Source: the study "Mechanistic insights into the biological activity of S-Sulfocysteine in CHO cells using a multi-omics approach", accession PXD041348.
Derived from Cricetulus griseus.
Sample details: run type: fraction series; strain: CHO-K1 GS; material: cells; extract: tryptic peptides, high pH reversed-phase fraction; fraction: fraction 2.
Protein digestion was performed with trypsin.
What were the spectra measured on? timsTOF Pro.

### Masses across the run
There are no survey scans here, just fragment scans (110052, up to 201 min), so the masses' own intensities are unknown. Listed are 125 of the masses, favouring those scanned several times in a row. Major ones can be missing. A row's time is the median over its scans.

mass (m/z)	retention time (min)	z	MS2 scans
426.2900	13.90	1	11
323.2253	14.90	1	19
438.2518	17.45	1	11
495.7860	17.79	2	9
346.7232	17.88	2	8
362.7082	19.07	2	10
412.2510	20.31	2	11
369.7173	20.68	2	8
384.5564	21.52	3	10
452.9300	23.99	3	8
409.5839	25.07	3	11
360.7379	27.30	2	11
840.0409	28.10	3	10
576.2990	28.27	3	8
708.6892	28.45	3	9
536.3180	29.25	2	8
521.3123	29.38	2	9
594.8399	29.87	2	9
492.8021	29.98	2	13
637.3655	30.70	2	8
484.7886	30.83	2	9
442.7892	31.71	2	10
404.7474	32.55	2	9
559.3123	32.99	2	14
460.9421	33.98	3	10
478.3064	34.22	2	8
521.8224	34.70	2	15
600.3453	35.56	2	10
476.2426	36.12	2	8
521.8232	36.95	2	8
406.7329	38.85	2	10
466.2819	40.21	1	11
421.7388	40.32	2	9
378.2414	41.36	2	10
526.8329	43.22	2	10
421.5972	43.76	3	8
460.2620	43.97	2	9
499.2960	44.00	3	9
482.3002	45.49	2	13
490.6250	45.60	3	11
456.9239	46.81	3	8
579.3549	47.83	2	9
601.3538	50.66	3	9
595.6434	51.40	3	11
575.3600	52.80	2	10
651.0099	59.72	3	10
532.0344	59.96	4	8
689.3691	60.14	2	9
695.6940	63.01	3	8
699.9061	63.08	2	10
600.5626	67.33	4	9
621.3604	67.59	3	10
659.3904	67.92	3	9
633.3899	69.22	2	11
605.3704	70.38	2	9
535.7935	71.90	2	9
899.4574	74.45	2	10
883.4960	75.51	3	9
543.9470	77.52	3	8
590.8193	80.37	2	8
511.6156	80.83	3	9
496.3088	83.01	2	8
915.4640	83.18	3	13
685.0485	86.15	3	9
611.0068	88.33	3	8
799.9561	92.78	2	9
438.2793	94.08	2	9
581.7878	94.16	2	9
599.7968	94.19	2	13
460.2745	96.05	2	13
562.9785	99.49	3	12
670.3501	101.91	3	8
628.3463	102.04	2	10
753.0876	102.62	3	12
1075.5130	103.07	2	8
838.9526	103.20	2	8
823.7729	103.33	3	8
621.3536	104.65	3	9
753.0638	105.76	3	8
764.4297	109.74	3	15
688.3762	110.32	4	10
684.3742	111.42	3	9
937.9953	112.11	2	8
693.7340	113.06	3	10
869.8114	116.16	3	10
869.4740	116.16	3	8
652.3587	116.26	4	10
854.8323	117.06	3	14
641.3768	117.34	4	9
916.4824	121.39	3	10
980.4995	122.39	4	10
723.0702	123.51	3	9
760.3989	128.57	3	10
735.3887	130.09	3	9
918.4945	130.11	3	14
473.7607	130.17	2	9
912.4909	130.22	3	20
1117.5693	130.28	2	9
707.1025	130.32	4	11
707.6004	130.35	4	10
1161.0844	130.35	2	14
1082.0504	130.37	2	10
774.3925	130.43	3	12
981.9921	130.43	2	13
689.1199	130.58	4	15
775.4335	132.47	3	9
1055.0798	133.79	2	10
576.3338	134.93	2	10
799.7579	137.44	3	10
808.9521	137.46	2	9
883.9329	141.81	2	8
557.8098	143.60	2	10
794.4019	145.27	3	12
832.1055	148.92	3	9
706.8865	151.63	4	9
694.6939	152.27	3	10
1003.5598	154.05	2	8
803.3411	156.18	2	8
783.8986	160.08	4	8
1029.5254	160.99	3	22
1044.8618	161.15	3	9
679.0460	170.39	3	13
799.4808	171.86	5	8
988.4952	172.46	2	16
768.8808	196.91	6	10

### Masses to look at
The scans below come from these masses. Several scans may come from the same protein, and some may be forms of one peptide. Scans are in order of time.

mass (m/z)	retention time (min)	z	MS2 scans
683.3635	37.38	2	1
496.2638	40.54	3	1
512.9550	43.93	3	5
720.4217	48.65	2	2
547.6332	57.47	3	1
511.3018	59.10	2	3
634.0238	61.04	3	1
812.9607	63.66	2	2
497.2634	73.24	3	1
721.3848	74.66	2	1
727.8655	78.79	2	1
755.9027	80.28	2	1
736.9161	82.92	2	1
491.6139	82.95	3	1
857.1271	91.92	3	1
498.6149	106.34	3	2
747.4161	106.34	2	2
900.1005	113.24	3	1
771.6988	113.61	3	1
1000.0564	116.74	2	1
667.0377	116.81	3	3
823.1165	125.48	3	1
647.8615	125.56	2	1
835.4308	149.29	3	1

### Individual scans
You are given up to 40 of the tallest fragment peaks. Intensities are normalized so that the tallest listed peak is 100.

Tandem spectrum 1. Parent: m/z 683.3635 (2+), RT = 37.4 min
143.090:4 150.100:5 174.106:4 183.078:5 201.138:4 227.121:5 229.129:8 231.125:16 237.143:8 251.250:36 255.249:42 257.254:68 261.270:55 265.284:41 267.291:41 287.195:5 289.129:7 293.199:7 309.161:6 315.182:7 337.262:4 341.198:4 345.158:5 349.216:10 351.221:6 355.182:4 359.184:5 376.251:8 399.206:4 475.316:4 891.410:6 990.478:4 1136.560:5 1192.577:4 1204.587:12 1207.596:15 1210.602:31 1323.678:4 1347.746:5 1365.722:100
Potential peptides:
- (tmtpro)-AVAC(cam)SGAAQAR (prob. 60%)
- something unlisted (prob. 40%)
Protein: Symplekin (Sympk, A0A9J7JRV5), if the peptide is right
Peak annotations:
  229.13 y2-NH3
  376.25 b1
  475.32 b2
  891.41 y9
  990.48 y10
  1365.72 prec

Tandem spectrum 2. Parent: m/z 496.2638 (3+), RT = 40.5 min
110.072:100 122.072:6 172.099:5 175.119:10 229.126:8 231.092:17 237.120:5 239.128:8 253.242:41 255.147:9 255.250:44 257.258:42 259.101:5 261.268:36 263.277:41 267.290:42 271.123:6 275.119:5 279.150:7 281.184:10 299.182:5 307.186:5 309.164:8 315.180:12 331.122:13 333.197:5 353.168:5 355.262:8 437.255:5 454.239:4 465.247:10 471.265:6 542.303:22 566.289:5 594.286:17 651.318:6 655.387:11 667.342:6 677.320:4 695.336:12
Potential peptides:
- (tmtpro)-C(cam)ETHLAQAPR (prob. 99%)
Protein: Fatty-acid amide hydrolase 1 (Faah, G3GYM8)
Peak annotations:
  110.07 immonium H
  175.12 y1
  255.15 y2-NH3
  437.26 a1
  454.24 y4-NH3
  465.25 b1
  471.27 y4
  542.30 y5
  566.29 a2
  594.29 b2
  655.39 y6
  667.34 a3
  677.32 b3-H2O
  695.34 b3

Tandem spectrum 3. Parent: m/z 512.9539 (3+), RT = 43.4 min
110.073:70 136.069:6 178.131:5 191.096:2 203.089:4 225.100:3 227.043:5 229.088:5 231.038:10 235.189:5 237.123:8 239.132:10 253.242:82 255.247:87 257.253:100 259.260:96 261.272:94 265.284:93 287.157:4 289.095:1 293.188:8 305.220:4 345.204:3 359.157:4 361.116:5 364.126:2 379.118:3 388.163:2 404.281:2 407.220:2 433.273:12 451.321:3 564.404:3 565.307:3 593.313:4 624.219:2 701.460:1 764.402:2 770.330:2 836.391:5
Potential peptides:
- (tmtpro)-QC(cam)QDHLK(tmtpro) (prob. 90%)
Protein: Active regulator of SIRT1 (Rps19bp1, G3IHE1)
Peak annotations:
  110.07 immonium H
  433.27 b1
  451.32 y1
  564.40 y2
  565.31 a2
  701.46 y3
  836.39 b4

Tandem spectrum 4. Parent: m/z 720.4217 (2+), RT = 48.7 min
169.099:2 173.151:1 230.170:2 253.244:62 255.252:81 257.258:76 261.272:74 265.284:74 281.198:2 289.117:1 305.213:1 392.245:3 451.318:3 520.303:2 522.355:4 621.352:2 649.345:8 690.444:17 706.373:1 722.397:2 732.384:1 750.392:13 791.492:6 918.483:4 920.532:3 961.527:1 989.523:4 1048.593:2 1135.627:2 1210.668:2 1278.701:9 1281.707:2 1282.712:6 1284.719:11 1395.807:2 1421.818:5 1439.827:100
Potential peptides:
- (tmtpro)-SQETPAAK(tmtpro) (prob. 90%)
Protein: U1 small nuclear ribonucleoprotein A (I79_012406, G3HNR3)
Peak annotations:
  305.21 cleaved tag
  392.25 b1
  451.32 y1
  520.30 b2
  522.36 y2
  621.35 a3
  649.35 b3
  690.44 y4
  722.40 a4
  732.38 b4-H2O
  750.39 b4
  791.49 y5
  918.48 b6
  920.53 y6
  961.53 a7
  989.52 b7
  1048.59 y7
  1439.83 prec

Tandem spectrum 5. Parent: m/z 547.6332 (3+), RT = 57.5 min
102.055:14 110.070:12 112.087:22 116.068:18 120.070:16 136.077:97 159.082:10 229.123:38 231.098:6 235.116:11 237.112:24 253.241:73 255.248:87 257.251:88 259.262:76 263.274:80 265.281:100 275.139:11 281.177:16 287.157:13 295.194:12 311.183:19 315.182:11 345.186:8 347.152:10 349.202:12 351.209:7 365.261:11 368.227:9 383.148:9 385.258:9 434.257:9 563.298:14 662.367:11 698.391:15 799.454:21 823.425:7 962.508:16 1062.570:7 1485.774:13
Potential peptides:
- (tmtpro)-EEVYTSSRPLR (prob. 90%)
Protein: Fatty-acid amide hydrolase 1 (Faah, G3GYM8)
Peak annotations:
  102.06 immonium E
  112.09 immonium R-NH3
  136.08 immonium Y
  349.20 y6-H2O^2
  368.23 y3-NH3
  385.26 y3
  434.26 b1
  563.30 b2
  662.37 b3
  698.39 y6-NH3
  799.45 y7-NH3
  962.51 y8-NH3

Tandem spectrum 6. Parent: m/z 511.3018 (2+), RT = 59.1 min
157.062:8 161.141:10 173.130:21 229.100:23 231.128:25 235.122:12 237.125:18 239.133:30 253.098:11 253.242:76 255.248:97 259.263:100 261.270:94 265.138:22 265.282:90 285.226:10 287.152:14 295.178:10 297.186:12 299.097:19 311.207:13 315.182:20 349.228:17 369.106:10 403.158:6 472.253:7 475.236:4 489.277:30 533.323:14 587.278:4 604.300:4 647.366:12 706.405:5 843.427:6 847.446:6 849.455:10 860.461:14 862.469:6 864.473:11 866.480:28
Potential peptides: unassigned

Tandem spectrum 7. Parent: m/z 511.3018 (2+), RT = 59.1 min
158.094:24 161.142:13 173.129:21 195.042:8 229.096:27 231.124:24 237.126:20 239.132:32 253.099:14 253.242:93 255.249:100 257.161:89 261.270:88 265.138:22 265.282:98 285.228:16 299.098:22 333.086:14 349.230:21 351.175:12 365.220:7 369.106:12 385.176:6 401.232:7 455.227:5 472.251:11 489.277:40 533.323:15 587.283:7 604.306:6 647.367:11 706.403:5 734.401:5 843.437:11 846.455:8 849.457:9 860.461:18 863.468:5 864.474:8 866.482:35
Potential peptides:
- (tmtpro)-DIGGSIR (prob. 35%)
- something unlisted (prob. 65%)
Protein: Fatty-acid amide hydrolase 1 (Faah, G3GYM8), if the peptide is right
Peak annotations:
  158.09 y1-NH3
  472.25 y5-NH3
  489.28 y5
  533.32 b2
  647.37 b4
  706.40 a5
  734.40 b5

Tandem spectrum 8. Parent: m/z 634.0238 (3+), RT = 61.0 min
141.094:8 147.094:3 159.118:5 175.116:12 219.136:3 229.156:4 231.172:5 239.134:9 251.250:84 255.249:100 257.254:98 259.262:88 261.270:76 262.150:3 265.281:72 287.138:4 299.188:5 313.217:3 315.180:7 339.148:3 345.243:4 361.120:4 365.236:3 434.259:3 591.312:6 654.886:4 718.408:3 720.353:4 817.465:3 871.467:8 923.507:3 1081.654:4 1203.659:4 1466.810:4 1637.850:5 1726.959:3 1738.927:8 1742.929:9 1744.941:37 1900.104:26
Potential peptides:
- (tmtpro)-ESQK(tmtpro)VELSESR (prob. 90%)
Protein: DNA replication licensing factor MCM3 (Mcm3, A0A8C2LRD7)
Peak annotations:
  175.12 y1
  262.15 y2
  434.26 b1
  591.31 y5
  720.35 y6
  1081.65 b4
  1466.81 y10

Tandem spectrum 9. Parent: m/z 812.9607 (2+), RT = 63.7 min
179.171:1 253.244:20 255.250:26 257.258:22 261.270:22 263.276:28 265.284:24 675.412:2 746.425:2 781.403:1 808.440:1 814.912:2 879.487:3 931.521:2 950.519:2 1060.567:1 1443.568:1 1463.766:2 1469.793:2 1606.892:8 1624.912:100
Potential peptides:
- (tmtpro)-ELQAANENK(tmtpro) (prob. 90%)
Protein: Switch-associated protein 70 (Swap70, G3I801)
Peak annotations:
  675.41 b3
  746.43 b4
  808.44 y4
  879.49 y5
  931.52 b6
  950.52 y6
  1060.57 b7
  1624.91 prec

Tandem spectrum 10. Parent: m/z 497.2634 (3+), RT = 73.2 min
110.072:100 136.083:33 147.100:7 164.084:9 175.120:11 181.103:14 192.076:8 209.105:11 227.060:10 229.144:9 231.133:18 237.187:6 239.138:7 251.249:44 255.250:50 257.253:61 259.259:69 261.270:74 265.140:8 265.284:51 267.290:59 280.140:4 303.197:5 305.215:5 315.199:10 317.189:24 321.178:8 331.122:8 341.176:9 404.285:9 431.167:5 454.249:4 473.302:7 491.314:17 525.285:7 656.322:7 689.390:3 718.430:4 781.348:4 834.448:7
Potential peptides:
- (tmtpro)-VSVEDMAHAAR (prob. 99%)
Protein: Up-regulator of cell proliferation (Urgcp, A0A9J7J6E6)
Peak annotations:
  110.07 immonium H
  175.12 y1
  280.14 internal AHA
  305.22 cleaved tag
  317.19 y3
  404.29 b1
  454.25 y4
  473.30 b2-H2O
  491.31 b2
  525.29 y5
  656.32 y6
  834.45 b5

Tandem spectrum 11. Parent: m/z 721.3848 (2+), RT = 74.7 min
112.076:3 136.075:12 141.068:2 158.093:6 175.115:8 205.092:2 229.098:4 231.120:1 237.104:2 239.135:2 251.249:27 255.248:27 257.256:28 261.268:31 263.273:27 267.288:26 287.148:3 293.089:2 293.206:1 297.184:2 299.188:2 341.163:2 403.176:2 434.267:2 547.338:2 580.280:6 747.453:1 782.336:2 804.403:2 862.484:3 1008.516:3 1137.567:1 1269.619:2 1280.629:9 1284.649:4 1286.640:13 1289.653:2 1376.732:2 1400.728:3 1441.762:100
Potential peptides:
- (tmtpro)-ELISDNQYR (prob. 90%)
Protein: DNA replication licensing factor MCM3 (Mcm3, A0A8C2LRD7)
Peak annotations:
  136.08 immonium Y
  158.09 y1-NH3
  175.12 y1
  547.34 b2
  580.28 y4
  747.45 b4
  782.34 y6
  862.48 b5
  1008.52 y8
  1441.76 prec

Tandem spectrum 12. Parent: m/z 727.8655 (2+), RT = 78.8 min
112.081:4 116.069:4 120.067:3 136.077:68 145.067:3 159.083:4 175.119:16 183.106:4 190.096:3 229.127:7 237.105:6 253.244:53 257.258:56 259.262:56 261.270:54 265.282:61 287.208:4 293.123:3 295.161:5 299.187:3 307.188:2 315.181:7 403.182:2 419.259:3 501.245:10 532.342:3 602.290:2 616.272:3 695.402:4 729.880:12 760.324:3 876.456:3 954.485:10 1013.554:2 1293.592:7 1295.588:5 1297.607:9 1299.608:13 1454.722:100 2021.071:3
Potential peptides:
- (tmtpro)-NLYSGDYYR (prob. 99%)
Protein: Discoidin domain-containing receptor 2 (Ddr2, G3HQK4)
Peak annotations:
  136.08 immonium Y
  175.12 y1
  419.26 b1
  501.25 y3
  532.34 b2
  616.27 y4
  695.40 b3
  760.32 y6
  954.49 b6
  1454.72 prec

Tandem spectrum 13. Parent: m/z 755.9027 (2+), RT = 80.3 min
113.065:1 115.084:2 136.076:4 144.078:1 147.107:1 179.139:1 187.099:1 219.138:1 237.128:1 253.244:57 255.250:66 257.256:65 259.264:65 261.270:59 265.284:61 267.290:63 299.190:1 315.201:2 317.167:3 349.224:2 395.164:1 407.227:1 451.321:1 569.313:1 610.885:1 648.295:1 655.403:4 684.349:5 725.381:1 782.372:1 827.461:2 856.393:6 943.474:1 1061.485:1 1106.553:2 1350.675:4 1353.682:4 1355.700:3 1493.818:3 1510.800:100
Potential peptides:
- (tmtpro)-TYDGDGFK(tmtpro) (prob. 90%)
Protein: diphosphoinositol-polyphosphate diphosphatase (LOC103158569, A0A9J7J2K9)
Peak annotations:
  136.08 immonium Y
  451.32 y1
  655.40 y3
  684.35 b3
  827.46 y5
  856.39 b5
  1510.80 prec

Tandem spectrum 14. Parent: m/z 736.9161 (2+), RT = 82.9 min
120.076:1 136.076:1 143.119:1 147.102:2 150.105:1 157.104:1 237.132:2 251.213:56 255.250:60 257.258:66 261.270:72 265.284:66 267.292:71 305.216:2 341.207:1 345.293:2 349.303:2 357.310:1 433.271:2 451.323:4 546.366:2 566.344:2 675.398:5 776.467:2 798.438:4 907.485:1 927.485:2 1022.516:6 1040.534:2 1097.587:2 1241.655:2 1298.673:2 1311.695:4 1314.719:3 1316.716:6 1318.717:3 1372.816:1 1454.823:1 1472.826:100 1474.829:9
Potential peptides:
- (tmtpro)-AGLETMDK(tmtpro) (prob. 90%)
Protein: Fatty-acid amide hydrolase 1 (Faah, G3GYM8)
Peak annotations:
  305.22 cleaved tag
  433.27 b2
  451.32 y1
  546.37 b3
  566.34 y2
  675.40 b4
  798.44 y4
  907.49 b6
  927.49 y5
  1022.52 b7
  1097.59 y7
  1472.83 prec

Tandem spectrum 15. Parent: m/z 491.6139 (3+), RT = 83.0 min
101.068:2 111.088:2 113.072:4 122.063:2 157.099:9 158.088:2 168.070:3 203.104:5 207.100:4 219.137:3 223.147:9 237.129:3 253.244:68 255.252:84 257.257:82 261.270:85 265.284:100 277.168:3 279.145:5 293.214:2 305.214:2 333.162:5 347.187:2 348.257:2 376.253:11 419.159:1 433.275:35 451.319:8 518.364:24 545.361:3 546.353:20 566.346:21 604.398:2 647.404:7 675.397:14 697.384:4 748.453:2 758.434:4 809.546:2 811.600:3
The same neutral mass as scan 14, in a different charge state and at about the same time. Shared peaks include scan 14's b2, b3, b4, y1 and y2.
Potential peptides:
- (tmtpro)-AGLETMDK(tmtpro) (prob. 99%)
Protein: Fatty-acid amide hydrolase 1 (Faah, G3GYM8)
Peak annotations:
  305.21 cleaved tag
  348.26 a1
  376.25 b1
  433.28 b2
  451.32 y1
  518.36 a3
  546.35 b3
  566.35 y2
  647.40 a4
  675.40 b4
  697.38 y3
  758.43 b5-H2O

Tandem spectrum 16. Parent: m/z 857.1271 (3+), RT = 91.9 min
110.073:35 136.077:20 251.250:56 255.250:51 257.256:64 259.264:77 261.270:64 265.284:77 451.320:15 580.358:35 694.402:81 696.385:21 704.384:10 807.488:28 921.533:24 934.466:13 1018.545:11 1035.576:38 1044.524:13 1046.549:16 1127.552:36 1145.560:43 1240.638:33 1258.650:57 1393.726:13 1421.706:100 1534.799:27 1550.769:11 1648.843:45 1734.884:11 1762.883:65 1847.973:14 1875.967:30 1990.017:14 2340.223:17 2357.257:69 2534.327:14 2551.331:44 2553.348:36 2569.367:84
Potential peptides:
- (ac)-AVPETRPNHTIYINNLNEK(tmtpro) (prob. 99%)
Protein: U1 small nuclear ribonucleoprotein A (I79_012406, G3HNR3)
Peak annotations:
  110.07 immonium H
  136.08 immonium Y
  451.32 y1
  580.36 y2
  694.40 y3
  704.38 y9-NH3^2
  807.49 y4
  921.53 y5
  1018.55 y6-NH3
  1035.58 y6
  1044.52 b9
  1127.55 b10-H2O
  1145.56 b10
  1240.64 b11-H2O
  1258.65 b11
  1393.73 a12
  1421.71 b12
  1534.80 b13
  1648.84 b14
  1734.88 a15
  1762.88 b15
  1847.97 a16
  1875.97 b16
  1990.02 b17
  2340.22 y17-NH3
  2357.26 y17
  2569.37 prec

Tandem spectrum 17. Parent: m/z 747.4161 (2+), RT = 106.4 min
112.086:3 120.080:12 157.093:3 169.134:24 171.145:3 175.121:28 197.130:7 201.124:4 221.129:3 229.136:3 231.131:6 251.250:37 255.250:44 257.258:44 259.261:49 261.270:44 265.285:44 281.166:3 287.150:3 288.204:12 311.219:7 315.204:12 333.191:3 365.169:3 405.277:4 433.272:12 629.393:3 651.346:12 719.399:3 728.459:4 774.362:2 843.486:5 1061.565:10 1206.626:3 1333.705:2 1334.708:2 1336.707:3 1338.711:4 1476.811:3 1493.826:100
Potential peptides:
- (tmtpro)-QPVVDTFDIR (prob. 99%)
Protein: Histone-arginine methyltransferase CARM1 (Carm1, A0A8C2MYC8)
Peak annotations:
  112.09 immonium R-NH3
  120.08 immonium F
  175.12 y1
  288.20 y2
  405.28 a1
  433.27 b1
  629.39 b3
  651.35 y5
  728.46 b4
  843.49 b5
  1061.57 y9
  1206.63 b8
  1493.83 prec

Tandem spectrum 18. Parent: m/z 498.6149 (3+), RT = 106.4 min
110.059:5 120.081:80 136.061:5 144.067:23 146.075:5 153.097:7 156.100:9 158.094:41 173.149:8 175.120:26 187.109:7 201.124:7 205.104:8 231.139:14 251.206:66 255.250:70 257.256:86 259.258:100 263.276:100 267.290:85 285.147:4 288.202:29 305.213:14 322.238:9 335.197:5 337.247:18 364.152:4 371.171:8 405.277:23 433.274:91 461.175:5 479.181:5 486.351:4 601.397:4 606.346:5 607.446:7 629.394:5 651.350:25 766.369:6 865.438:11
The same neutral mass as scan 17, at another charge and at about the same time. Recurring here: that scan's b1, b3, y1, y2 and y5.
Potential peptides:
- (tmtpro)-QPVVDTFDIR (prob. 99%)
Protein: Histone-arginine methyltransferase CARM1 (Carm1, A0A8C2MYC8)
Peak annotations:
  120.08 immonium F
  158.09 y1-NH3
  175.12 y1
  288.20 y2
  305.21 cleaved tag
  364.15 internal DTF
  405.28 a1
  433.27 b1
  601.40 a3
  629.39 b3
  651.35 y5
  766.37 y6
  865.44 y7

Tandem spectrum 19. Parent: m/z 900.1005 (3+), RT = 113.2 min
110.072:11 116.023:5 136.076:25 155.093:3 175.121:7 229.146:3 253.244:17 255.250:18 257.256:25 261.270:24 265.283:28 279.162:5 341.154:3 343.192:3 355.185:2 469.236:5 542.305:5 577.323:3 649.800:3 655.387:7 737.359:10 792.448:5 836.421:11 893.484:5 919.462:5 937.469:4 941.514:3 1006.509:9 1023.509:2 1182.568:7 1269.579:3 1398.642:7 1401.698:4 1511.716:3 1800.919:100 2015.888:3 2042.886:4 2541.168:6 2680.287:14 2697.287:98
Against scan 2, the neutral mass is about 1211.51 Da heavier. Recurring here: that scan's y1, y5 and y6.
Potential peptides:
- (tmtpro)-GTNC(cam)VTSYLTDC(cam)ETHLAQAPR (prob. 99%)
Protein: Fatty-acid amide hydrolase 1 (Faah, G3GYM8)
Peak annotations:
  110.07 immonium H
  136.08 immonium Y
  175.12 y1
  542.31 y5
  577.32 b3
  655.39 y6
  737.36 b4
  792.45 y7
  836.42 b5
  893.48 y8
  919.46 b6-H2O
  937.47 b6
  1006.51 b7-H2O
  1182.57 y10
  1398.64 y12
  1401.70 b10
  1511.72 y13

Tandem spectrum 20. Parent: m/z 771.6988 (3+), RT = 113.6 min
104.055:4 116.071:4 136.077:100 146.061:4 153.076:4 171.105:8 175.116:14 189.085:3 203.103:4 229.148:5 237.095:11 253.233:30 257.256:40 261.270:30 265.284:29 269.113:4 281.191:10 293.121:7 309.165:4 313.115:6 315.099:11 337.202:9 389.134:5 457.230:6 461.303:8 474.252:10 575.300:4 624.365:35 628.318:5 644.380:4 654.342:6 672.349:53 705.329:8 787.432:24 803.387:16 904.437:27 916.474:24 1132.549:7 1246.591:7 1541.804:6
Potential peptides:
- (tmtpro)-VGYYETDNYTMPTPAMR (prob. 99%)
Protein: Fatty-acid amide hydrolase 1 (Faah, G3GYM8)
Peak annotations:
  104.06 immonium M
  136.08 immonium Y
  175.12 y1
  461.30 b2
  474.25 y4
  575.30 y5
  624.37 b3
  654.34 y6-H2O
  672.35 y6
  787.43 b4
  803.39 y7
  904.44 y8
  916.47 b5
  1132.55 b7
  1246.59 b8

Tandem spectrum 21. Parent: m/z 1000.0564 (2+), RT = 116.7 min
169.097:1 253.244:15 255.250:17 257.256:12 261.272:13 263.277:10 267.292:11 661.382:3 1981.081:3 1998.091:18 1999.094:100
Potential peptides:
- (tmtpro)-DLQPAFSADDIAK(tmtpro) (prob. 60%)
- something unlisted (prob. 40%)
Protein: DNA replication licensing factor MCM3 (Mcm3, A0A8C2LRD7), if the peptide is right
Peak annotations:
  661.38 b3
  1999.09 prec

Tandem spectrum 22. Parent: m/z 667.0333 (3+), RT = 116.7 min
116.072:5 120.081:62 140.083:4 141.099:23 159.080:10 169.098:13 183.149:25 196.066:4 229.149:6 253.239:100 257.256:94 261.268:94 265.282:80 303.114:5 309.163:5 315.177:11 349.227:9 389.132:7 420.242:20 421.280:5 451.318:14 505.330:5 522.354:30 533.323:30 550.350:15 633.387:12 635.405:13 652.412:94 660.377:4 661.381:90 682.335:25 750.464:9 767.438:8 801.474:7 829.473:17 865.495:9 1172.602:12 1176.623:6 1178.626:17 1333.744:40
Potential peptides:
- (tmtpro)-DLQPAFSADDIAK(tmtpro) (prob. 99%)
Protein: DNA replication licensing factor MCM3 (Mcm3, A0A8C2LRD7)
Peak annotations:
  120.08 immonium F
  420.24 b1
  451.32 y1
  505.33 a2
  522.35 y2
  533.32 b2
  633.39 a3
  661.38 b3
  750.46 y4
  801.47 a5
  829.47 b5
  865.50 y5

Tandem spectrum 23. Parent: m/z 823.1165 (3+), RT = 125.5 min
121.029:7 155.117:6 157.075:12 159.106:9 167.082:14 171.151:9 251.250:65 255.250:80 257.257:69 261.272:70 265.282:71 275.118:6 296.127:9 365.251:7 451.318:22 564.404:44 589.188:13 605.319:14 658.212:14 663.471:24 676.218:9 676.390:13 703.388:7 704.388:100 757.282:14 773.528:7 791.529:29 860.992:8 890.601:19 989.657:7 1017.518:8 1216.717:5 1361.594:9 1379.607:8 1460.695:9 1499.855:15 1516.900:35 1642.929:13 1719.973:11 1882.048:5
Potential peptides:
- (tmtpro)-NEGVPSEC(cam)DSVVVQVLK(tmtpro) (prob. 99%)
Protein: Fatty-acid amide hydrolase 1 (Faah, G3GYM8)
Peak annotations:
  451.32 y1
  564.40 y2
  589.19 internal PSEC(cam)D
  605.32 b3
  663.47 y3
  676.22 internal PSEC(cam)DS
  676.39 a4
  704.39 b4
  791.53 y4
  890.60 y5
  989.66 y6
  1017.52 b7
  1361.59 b10-H2O
  1379.61 b10

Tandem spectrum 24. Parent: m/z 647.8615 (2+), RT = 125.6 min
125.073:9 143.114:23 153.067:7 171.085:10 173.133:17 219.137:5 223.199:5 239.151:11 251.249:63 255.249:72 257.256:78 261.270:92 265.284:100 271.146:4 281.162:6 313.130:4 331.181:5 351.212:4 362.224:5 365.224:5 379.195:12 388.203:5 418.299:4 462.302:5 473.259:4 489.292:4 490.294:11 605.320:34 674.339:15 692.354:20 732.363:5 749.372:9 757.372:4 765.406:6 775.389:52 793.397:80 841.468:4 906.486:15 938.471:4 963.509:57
Potential peptides:
- (tmtpro)-GQDSTLGLSL (prob. 99%)
Protein: Fatty-acid amide hydrolase 1 (Faah, G3GYM8)
Peak annotations:
  219.14 y2
  462.30 a2
  490.29 b2
  605.32 b3
  674.34 b4-H2O
  692.35 b4
  765.41 a5
  775.39 b5-H2O
  793.40 b5
  906.49 b6
  963.51 b7

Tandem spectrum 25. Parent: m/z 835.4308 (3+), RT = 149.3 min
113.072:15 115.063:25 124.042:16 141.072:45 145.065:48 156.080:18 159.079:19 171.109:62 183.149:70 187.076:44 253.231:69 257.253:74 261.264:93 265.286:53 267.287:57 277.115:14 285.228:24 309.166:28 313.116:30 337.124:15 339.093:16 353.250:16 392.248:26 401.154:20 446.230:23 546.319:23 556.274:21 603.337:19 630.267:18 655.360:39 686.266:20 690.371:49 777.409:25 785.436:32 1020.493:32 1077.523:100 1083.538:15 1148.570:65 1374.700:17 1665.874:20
Potential peptides:
- (tmtpro)-SPGGSSGGEGALIGSGGSPLGLGTDI (prob. 90%)
Protein: Fatty-acid amide hydrolase 1 (Faah, G3GYM8)
Peak annotations:
  392.25 b1
  546.32 b3
  603.34 b4
  690.37 b5
  777.41 b6
  785.44 y8
  1020.49 b9
  1077.52 b10
  1148.57 b11
  1374.70 b13

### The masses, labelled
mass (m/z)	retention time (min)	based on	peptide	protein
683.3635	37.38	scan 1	(tmtpro)-AVAC(cam)SGAAQAR (uncertain)	Sympk, if the peptide is right
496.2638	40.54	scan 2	(tmtpro)-C(cam)ETHLAQAPR	Faah
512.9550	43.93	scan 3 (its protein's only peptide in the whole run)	(tmtpro)-QC(cam)QDHLK(tmtpro)	Rps19bp1 (rests on one peptide)
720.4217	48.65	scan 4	(tmtpro)-SQETPAAK(tmtpro)	U1 small nuclear ribonucleoprotein A (G3HNR3)
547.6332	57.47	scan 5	(tmtpro)-EEVYTSSRPLR	Faah
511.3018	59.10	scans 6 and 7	(tmtpro)-DIGGSIR (only a guess)	Faah, if the peptide is right
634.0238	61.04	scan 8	(tmtpro)-ESQK(tmtpro)VELSESR	Mcm3
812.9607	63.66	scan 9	(tmtpro)-ELQAANENK(tmtpro)	Swap70
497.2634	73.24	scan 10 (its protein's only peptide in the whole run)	(tmtpro)-VSVEDMAHAAR	Urgcp (rests on one peptide)
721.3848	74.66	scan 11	(tmtpro)-ELISDNQYR	Mcm3
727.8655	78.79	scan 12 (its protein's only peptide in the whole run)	(tmtpro)-NLYSGDYYR	Ddr2 (rests on one peptide)
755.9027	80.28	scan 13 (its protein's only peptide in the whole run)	(tmtpro)-TYDGDGFK(tmtpro)	diphosphoinositol-polyphosphate diphosphatase (A0A9J7J2K9) (rests on one peptide)
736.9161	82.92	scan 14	(tmtpro)-AGLETMDK(tmtpro)	Faah
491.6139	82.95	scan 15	(tmtpro)-AGLETMDK(tmtpro)	Faah
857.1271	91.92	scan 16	(ac)-AVPETRPNHTIYINNLNEK(tmtpro)	U1 small nuclear ribonucleoprotein A (G3HNR3)
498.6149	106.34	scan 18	(tmtpro)-QPVVDTFDIR	Carm1
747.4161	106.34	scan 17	(tmtpro)-QPVVDTFDIR	Carm1
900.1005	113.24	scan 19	(tmtpro)-GTNC(cam)VTSYLTDC(cam)ETHLAQAPR	Faah
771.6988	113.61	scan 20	(tmtpro)-VGYYETDNYTMPTPAMR	Faah
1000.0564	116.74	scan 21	(tmtpro)-DLQPAFSADDIAK(tmtpro) (uncertain)	Mcm3, if the peptide is right
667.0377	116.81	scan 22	(tmtpro)-DLQPAFSADDIAK(tmtpro)	Mcm3
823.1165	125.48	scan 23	(tmtpro)-NEGVPSEC(cam)DSVVVQVLK(tmtpro)	Faah
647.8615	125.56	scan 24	(tmtpro)-GQDSTLGLSL	Faah
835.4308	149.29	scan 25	(tmtpro)-SPGGSSGGEGALIGSGGSPLGLGTDI	Faah

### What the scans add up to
- Scans 2, 5, 14, 15, 19, 20, 23, 24 and 25: 8 peptides of Fatty-acid amide hydrolase 1 (Faah, G3GYM8). These scans cover residues 50-57, 110-130, 149-175, 213-238 and 316-343 of its 579 residues. Scan 7 may belong here too.
- Scans 4 and 16: 2 peptides of U1 small nuclear ribonucleoprotein A (I79_012406, G3HNR3). These scans cover residues 2-20 and 115-122 of its 291 residues.
- Scans 8, 11 and 22: 3 peptides of DNA replication licensing factor MCM3 (Mcm3, A0A8C2LRD7). These scans cover residues 38-46, 271-283 and 732-742 of its 807 residues. Scan 21 may belong here too.